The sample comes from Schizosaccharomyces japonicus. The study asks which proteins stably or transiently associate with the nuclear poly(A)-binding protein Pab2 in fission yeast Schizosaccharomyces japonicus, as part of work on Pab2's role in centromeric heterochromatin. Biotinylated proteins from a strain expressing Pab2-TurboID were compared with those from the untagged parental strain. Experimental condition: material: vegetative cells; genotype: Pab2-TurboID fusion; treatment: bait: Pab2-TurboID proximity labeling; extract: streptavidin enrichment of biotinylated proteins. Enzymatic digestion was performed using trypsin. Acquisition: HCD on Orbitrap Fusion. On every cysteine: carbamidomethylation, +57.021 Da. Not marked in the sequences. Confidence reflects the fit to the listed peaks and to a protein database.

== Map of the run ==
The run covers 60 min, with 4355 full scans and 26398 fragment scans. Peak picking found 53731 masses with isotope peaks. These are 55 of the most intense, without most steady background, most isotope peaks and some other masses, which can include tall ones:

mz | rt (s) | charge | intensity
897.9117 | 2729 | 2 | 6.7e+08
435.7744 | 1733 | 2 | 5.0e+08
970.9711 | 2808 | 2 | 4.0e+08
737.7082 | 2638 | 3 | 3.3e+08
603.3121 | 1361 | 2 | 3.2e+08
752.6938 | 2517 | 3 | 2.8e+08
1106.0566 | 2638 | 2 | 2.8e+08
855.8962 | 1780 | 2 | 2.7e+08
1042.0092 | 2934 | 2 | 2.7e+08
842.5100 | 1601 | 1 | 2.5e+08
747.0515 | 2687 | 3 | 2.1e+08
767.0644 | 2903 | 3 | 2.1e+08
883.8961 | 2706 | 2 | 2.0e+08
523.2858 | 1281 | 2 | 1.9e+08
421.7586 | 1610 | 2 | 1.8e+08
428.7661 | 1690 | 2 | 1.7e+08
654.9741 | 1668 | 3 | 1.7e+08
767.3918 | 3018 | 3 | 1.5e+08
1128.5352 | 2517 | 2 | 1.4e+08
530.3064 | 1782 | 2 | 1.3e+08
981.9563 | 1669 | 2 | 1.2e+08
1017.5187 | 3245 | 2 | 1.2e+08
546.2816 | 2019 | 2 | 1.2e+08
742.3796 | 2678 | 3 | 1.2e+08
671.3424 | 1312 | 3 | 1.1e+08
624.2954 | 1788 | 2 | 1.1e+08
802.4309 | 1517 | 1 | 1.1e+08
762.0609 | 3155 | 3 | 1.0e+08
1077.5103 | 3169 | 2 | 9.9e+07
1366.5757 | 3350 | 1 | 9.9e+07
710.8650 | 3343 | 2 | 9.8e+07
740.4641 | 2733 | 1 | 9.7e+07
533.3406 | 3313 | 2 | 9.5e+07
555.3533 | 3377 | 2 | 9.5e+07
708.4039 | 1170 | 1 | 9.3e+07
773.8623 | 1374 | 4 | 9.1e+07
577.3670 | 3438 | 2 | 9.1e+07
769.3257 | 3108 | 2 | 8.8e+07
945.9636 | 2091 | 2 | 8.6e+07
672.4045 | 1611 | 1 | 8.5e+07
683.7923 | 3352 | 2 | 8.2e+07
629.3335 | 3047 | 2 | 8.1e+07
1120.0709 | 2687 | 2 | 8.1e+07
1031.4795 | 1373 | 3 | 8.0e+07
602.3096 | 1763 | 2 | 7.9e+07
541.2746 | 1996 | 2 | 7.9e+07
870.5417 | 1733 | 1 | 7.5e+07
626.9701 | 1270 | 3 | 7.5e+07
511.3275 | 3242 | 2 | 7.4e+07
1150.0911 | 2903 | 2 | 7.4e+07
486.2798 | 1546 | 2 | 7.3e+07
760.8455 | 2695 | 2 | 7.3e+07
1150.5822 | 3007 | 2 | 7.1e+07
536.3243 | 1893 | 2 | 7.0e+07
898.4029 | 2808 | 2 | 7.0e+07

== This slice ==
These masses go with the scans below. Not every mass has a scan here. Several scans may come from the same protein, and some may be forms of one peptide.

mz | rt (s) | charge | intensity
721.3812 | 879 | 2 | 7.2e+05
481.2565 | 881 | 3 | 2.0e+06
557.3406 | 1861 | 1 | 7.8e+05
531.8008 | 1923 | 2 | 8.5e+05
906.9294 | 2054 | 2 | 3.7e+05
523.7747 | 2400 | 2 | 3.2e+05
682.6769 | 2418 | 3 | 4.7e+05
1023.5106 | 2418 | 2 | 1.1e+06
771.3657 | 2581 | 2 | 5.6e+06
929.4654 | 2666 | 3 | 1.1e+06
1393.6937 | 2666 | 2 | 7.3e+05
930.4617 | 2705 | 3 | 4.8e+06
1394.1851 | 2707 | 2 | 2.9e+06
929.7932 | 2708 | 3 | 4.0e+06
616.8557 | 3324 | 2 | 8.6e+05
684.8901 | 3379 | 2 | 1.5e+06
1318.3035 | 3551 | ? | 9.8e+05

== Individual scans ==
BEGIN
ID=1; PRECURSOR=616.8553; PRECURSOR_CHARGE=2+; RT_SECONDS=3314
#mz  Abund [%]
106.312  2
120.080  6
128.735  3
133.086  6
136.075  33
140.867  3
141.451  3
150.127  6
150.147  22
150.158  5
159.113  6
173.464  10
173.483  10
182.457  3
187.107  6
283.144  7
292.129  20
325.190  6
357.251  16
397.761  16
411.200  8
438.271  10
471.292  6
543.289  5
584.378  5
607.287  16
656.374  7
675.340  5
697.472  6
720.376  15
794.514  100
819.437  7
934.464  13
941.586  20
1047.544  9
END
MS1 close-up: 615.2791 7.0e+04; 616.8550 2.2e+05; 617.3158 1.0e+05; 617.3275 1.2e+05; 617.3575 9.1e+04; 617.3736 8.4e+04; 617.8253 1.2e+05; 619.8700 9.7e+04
Fragment annotation: {"imm. F": 120.080, "imm. Y": 136.075, "b3": 292.129, "PLN internal": 325.190, "y3": 357.251, "y7(2+)": 397.761, "PLNL internal": 438.271, "y8(2+)": 471.292, "y5": 584.378, "y7": 794.514, "y8": 941.586}
Proposed sequence: AGYFPLNLPIK
Probability correct: 99%

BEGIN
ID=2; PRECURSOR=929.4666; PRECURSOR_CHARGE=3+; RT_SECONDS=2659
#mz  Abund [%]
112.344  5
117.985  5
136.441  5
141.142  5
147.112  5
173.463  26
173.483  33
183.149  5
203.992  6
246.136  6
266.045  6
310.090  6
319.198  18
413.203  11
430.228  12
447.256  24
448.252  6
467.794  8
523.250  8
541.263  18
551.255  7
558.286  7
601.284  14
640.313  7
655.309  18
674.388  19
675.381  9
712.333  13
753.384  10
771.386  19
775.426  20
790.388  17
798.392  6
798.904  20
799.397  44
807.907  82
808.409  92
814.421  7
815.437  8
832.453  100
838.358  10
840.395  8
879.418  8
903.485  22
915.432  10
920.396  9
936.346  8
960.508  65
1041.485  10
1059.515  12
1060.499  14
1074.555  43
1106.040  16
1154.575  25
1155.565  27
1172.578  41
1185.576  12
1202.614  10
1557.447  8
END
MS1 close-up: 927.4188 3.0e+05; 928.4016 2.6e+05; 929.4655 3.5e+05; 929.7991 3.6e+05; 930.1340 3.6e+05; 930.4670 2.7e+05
Fragment annotation: {"y1": 147.112, "y3": 319.198, "PLSD internal": 413.203, "y4-NH3": 430.228, "y4": 447.256, "PLSDQ internal": 541.263, "b6": 601.284, "y6": 674.388, "b8-H2O": 753.384, "b8": 771.386, "y7": 775.426, "y16-H2O(2+)": 798.904, "y16-NH3(2+)": 799.397, "y16(2+)": 807.907, "y16(2+) 13C": 808.409, "y8-NH3": 815.437, "y8": 832.453, "y9": 903.485, "b10": 915.432, "y10": 960.508, "b12-H2O": 1041.485, "y11": 1074.555, "b13-H2O": 1154.575, "b13": 1172.578, "y12-NH3": 1185.576, "y12": 1202.614}
Proposed sequence: VGDSIEGLGSSGLPLSDQNGAGTNIQTAK
Probability correct: 99%

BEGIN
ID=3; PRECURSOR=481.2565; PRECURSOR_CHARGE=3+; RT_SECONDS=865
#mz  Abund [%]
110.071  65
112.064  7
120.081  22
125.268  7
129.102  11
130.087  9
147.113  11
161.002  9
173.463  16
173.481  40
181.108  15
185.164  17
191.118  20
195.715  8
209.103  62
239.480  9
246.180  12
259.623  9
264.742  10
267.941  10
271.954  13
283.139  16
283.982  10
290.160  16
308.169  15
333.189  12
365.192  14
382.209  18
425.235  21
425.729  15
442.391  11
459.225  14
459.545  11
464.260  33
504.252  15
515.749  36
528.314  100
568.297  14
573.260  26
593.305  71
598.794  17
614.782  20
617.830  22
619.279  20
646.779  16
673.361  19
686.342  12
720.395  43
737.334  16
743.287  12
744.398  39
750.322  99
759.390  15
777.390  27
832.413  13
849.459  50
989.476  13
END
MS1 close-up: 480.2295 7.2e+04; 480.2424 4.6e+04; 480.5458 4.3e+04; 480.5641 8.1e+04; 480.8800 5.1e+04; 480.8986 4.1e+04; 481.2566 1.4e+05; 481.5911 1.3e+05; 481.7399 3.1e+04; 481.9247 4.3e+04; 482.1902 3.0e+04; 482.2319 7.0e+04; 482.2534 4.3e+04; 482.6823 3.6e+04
Fragment annotation: {"imm. H": 110.071, "y1-H2O": 129.102, "y1-NH3": 130.087, "y1": 147.113, "a2": 181.108, "b2": 209.103, "y2": 246.180, "PAN internal": 283.139, "b3-H2O": 290.160, "b3": 308.169, "y6(2+)": 333.189, "b4": 365.192, "PANV internal": 382.209, "y8(2+)": 425.235, "b5": 464.260, "y5": 528.314, "b6": 593.305, "b12(2+)": 598.794, "b8": 777.390, "y8": 849.459}
Proposed sequence: HAVGVEPSHPANVK
Probability correct: 99%

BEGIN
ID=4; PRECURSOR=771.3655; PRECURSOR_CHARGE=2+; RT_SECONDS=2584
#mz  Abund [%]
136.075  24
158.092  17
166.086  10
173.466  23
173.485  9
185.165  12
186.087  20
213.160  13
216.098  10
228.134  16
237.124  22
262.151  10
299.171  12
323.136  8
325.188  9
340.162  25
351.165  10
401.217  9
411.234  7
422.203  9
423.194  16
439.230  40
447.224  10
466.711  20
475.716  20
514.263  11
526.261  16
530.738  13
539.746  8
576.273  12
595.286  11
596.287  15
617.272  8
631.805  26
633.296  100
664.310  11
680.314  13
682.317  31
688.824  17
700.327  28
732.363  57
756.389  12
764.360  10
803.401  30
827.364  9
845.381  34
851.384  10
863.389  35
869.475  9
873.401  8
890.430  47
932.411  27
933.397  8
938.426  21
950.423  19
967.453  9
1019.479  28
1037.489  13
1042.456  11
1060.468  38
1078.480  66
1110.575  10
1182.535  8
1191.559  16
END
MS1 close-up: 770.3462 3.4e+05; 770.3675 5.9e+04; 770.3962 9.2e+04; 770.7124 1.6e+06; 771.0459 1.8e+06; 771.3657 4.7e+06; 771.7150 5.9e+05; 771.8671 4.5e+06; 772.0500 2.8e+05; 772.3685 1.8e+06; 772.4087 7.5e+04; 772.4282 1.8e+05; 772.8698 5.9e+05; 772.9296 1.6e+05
Fragment annotation: {"imm. Y": 136.075, "y1": 166.086, "y2": 237.124, "INA internal": 299.171, "b3-NH3": 323.136, "PQV internal": 325.188, "b3": 340.162, "y3": 351.165, "a4": 411.234, "b4-NH3": 422.203, "b4": 439.230, "y4-NH3": 447.224, "b5": 526.261, "b6-H2O": 595.286, "b7-H2O": 682.317, "b7": 700.327, "b8-H2O": 845.381, "b8": 863.389, "b9-H2O": 932.411, "b9-NH3": 933.397, "b9": 950.423, "b10-H2O": 1060.468, "b10": 1078.480, "b11": 1191.559}
Proposed sequence: NPQVSSSYSQINAF
Probability correct: 98%

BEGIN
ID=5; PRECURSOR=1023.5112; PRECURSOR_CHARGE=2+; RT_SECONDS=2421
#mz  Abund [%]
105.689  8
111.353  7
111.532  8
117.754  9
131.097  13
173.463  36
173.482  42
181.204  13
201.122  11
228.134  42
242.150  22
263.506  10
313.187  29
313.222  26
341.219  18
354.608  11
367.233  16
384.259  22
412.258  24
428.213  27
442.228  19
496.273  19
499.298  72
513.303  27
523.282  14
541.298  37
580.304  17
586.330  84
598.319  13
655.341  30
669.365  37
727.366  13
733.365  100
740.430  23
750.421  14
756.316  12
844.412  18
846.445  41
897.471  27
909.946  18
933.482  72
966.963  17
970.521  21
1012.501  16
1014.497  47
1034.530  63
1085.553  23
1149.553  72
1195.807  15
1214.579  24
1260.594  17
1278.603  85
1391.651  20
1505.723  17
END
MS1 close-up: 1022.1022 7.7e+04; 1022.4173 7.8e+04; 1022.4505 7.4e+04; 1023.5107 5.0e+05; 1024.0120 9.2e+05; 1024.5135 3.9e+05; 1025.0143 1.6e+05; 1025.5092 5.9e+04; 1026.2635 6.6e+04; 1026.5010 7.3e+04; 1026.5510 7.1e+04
Fragment annotation: {"SI internal": 201.122, "b3": 228.134, "AGL internal": 242.150, "AGLA internal": 313.187, "a4": 313.222, "b4": 341.219, "a5": 384.259, "b5": 412.258, "y4": 499.298, "a6": 513.303, "b6-H2O": 523.282, "b6": 541.298, "b7-H2O": 580.304, "y5": 586.330, "b7": 598.319, "b8": 655.341, "y6-CH4SO": 669.365, "y6": 733.365, "b9-H2O": 750.421, "y7": 846.445, "b10": 897.471, "y17(2+)": 909.946, "y8": 933.482, "b11": 1012.501, "parent-H2O(2+)": 1014.497, "y9": 1034.530, "y10-CH4SO": 1085.553, "y10": 1149.553, "y11-H2O": 1260.594, "y11": 1278.603, "y14": 1505.723}
Proposed sequence: VAGLAEGGLEDTSIM[Oxidation]SPQVR
Probability correct: 99%

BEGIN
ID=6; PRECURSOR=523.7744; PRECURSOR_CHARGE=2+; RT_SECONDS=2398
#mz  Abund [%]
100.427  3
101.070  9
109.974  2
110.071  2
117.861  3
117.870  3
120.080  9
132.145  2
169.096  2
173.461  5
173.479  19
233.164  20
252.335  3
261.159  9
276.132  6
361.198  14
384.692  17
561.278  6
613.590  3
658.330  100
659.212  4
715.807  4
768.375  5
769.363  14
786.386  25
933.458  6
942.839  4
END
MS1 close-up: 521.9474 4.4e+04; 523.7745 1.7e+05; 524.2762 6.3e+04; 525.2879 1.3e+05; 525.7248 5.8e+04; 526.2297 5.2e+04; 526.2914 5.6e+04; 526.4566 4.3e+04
Fragment annotation: {"imm. Q": 101.070, "imm. F": 120.080, "PA internal": 169.096, "a2": 233.164, "b2": 261.159, "FQ internal": 276.132, "y2": 361.198, "y6-H2O(2+)": 384.692, "y4": 561.278, "y5": 658.330, "y6-H2O": 768.375, "y6-NH3": 769.363, "y6": 786.386, "y7": 933.458}
Proposed sequence: LFQPAEWR
Probability correct: 99%

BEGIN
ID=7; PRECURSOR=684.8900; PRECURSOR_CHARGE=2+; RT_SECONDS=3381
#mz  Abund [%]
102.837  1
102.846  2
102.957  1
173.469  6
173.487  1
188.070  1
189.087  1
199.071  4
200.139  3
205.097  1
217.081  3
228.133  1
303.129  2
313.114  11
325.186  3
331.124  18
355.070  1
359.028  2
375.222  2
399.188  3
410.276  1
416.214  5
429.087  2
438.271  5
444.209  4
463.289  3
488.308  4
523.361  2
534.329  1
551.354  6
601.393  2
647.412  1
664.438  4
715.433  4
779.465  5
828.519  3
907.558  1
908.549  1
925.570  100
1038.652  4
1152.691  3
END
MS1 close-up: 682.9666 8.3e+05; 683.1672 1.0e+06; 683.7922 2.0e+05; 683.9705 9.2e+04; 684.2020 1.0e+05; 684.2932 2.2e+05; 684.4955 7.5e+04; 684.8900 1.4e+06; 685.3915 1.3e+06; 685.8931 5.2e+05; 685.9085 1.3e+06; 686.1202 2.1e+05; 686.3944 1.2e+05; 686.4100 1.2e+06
Fragment annotation: {"a2": 189.087, "b2-H2O": 199.071, "NI-CO internal": 200.139, "b2": 217.081, "NI internal": 228.133, "a3": 303.129, "b3-H2O": 313.114, "NIP internal": 325.186, "b3": 331.124, "y3": 375.222, "a4": 416.214, "NIPL internal": 438.271, "b4": 444.209, "y8(2+)": 463.289, "y4": 488.308, "PLNIL internal": 551.354, "y5": 601.393, "PLNILL internal": 664.438, "y6": 715.433, "y7": 828.519, "y8-H2O": 907.558, "y8-NH3": 908.549, "y8": 925.570, "y9": 1038.652, "y10": 1152.691}
Proposed sequence: DTNIPLNILLDK
Probability correct: 99%

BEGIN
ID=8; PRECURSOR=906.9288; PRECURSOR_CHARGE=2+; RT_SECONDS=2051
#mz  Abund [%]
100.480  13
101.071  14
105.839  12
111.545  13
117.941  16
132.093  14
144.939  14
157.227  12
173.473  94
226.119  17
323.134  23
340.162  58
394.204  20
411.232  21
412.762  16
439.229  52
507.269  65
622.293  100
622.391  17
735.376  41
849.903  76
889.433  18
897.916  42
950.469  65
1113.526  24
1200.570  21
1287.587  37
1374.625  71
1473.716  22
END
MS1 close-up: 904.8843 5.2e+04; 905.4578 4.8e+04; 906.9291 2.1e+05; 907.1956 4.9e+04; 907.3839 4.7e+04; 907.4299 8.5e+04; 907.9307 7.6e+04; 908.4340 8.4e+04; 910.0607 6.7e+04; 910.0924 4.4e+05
Compared with scan 4, the neutral mass is about 271.13 Da heavier. Recurring here: that scan's b3 and b4. Shifted by that mass: scan 4's y3 to 622.293 (y5 here).
Fragment annotation: {"imm. Q": 101.071, "PQ internal": 226.119, "b3-NH3": 323.134, "b3": 340.162, "a4": 411.232, "b4": 439.229, "y4": 507.269, "y5": 622.293, "y6": 735.376, "y15(2+)": 849.903, "parent-H2O(2+)": 897.916, "y8": 950.469, "y9": 1113.526, "y10": 1200.570, "y11": 1287.587, "y12": 1374.625, "y13": 1473.716}
Proposed sequence: NPQVSSSYSQIN[Deamidated]AFNR
Probability correct: 98%

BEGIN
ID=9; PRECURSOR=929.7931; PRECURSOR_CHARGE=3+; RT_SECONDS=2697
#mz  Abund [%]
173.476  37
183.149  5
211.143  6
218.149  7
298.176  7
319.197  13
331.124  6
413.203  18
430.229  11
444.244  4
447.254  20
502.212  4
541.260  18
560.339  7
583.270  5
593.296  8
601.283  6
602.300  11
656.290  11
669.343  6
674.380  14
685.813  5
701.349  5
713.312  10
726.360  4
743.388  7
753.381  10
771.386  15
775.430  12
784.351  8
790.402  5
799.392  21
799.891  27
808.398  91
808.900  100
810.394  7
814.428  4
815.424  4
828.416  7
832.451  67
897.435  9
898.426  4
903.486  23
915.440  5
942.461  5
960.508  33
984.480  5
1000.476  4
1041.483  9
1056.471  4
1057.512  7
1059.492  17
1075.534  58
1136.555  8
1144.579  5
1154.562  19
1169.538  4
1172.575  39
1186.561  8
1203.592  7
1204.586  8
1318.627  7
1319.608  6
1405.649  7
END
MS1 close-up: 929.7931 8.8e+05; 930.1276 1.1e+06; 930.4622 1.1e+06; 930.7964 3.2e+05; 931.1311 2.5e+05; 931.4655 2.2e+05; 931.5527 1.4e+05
Compared with scan 2, this peptide measures about 0.98 Da heavier. The peaks in common include scan 2's b13, y3, y4, y6, y7, y8, y9 and y10. Moved by the same mass, divided by the ion's charge: scan 2's y11 to 1075.534, y12 to 1203.592, y16(2+) to 808.398.
Fragment annotation: {"LP-CO internal": 183.149, "LP internal": 211.143, "y2": 218.149, "PLS internal": 298.176, "y3": 319.197, "SDQ internal": 331.124, "PLSD internal": 413.203, "y4-NH3": 430.229, "y4": 447.254, "PLSDQ internal": 541.260, "y5": 560.339, "b6-H2O": 583.270, "y12-H2O(2+)": 593.296, "b6": 601.283, "y12(2+)": 602.300, "PLSDQN[Deamidated] internal": 656.290, "y6": 674.380, "a8": 743.388, "b8-H2O": 753.381, "b8": 771.386, "y7": 775.430, "y16-H2O(2+)": 799.392, "y16-NH3(2+)": 799.891, "y16(2+)": 808.398, "y16(2+) 13C": 808.900, "b9-H2O": 810.394, "y8-NH3": 815.424, "y8": 832.451, "b10-H2O": 897.435, "y9": 903.486, "b10": 915.440, "y10": 960.508, "y21-NH3(2+)": 1000.476, "b12-H2O": 1041.483, "b12": 1059.492, "y11": 1075.534, "a13": 1144.579, "b13-H2O": 1154.562, "b13": 1172.575, "y12-NH3": 1186.561, "y12": 1203.592, "y12 13C": 1204.586, "y13": 1318.627, "y14": 1405.649}
Proposed sequence: VGDSIEGLGSSGLPLSDQN[Deamidated]GAGTNIQTAK
Probability correct: 99%

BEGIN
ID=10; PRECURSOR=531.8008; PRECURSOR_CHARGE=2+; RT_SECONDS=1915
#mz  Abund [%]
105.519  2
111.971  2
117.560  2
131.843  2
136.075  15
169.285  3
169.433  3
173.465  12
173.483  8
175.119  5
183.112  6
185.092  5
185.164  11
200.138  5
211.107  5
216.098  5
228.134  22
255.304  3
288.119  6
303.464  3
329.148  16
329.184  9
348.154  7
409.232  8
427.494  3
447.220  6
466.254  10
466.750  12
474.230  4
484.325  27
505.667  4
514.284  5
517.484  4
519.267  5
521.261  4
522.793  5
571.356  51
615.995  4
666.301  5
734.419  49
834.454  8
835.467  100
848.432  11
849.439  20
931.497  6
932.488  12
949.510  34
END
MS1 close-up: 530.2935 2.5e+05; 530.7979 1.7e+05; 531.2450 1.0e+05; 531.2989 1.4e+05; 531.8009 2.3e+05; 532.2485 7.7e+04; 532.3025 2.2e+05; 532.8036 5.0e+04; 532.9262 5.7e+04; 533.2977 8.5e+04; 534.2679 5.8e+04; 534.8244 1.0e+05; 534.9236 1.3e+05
Fragment annotation: {"imm. Y": 136.075, "y1": 175.119, "SP internal": 185.092, "a2": 200.138, "b2-NH3": 211.107, "NT internal": 216.098, "b2": 228.134, "b3": 329.184, "YSP internal": 348.154, "y7-H2O(2+)": 409.232, "y8-H2O(2+)": 466.254, "y8-NH3(2+)": 466.750, "b4-H2O": 474.230, "y4": 484.325, "parent-H2O(2+)": 522.793, "y5": 571.356, "y6": 734.419, "y7": 835.467, "y8-H2O": 931.497, "y8-NH3": 932.488, "y8": 949.510}
Proposed sequence: INTYSPLVR
Probability correct: 99%

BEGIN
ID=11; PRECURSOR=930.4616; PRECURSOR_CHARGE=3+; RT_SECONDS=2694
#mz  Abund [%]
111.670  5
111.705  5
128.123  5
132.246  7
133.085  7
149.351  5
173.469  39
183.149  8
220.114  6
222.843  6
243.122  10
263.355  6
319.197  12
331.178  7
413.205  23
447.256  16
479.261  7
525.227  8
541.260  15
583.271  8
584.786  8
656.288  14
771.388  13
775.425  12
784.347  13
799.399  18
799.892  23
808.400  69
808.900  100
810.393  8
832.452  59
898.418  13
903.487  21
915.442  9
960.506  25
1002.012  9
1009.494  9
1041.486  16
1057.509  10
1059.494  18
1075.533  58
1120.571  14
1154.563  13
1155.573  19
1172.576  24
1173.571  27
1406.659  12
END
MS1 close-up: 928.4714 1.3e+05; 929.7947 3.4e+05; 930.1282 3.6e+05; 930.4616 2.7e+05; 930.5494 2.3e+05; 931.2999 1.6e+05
Fragment annotation: {"y3": 319.197, "PLSD internal": 413.205, "y4": 447.256, "PLSDQ internal": 541.260, "b6-H2O": 583.271, "PLSDQN[Deamidated] internal": 656.288, "b8": 771.388, "y7": 775.425, "y16-H2O(2+)": 799.399, "y16-NH3(2+)": 799.892, "y16(2+)": 808.400, "y16(2+) 13C": 808.900, "b9-H2O": 810.393, "y8": 832.452, "y9": 903.487, "b10": 915.442, "y10": 960.506, "b12-H2O": 1041.486, "b12": 1059.494, "y11": 1075.533, "b13-H2O": 1154.563, "b13-H2O 13C": 1155.573, "b13": 1172.576, "b13 13C": 1173.571}
Proposed sequence: VGDSIEGLGSSGLPLSDQN[Deamidated]GAGTNIQTAK as its M+2 isotope
Probability correct: 90%

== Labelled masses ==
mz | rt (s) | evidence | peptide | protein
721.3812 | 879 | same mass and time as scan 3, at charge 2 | HAVGVEPSHPANVK | mpd2
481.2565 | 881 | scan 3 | HAVGVEPSHPANVK | mpd2
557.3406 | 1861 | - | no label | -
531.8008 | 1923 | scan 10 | INTYSPLVR | mpd2
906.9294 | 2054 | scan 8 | NPQVSSSYSQIN[Deamidated]AFNR | mpd2
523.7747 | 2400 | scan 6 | LFQPAEWR | mpd2
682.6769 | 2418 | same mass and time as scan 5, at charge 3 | VAGLAEGGLEDTSIM[Oxidation]SPQVR | mpd2
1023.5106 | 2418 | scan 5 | VAGLAEGGLEDTSIM[Oxidation]SPQVR | mpd2
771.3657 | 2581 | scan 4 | NPQVSSSYSQINAF | mpd2
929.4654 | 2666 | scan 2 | VGDSIEGLGSSGLPLSDQNGAGTNIQTAK | mpd2
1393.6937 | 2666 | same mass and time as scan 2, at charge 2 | VGDSIEGLGSSGLPLSDQNGAGTNIQTAK | mpd2
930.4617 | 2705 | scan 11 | VGDSIEGLGSSGLPLSDQN[Deamidated]GAGTNIQTAK as its M+2 isotope | mpd2
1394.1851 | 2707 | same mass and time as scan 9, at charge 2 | VGDSIEGLGSSGLPLSDQN[Deamidated]GAGTNIQTAK | mpd2
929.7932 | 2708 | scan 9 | VGDSIEGLGSSGLPLSDQN[Deamidated]GAGTNIQTAK | mpd2
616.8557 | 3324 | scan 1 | AGYFPLNLPIK | mpd2
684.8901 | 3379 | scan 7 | DTNIPLNILLDK | mpd2
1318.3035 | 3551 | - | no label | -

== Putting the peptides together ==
- Scans 1, 2, 3, 4, 5, 6, 7, 8, 9, 10 and 11: 9 peptides of GYF domain-containing protein (mpd2, B6K087). These scans cover residues 7-14, 22-66, 174-182, 273-284, 289-308, 361-371 and 458-471 of its 943 residues.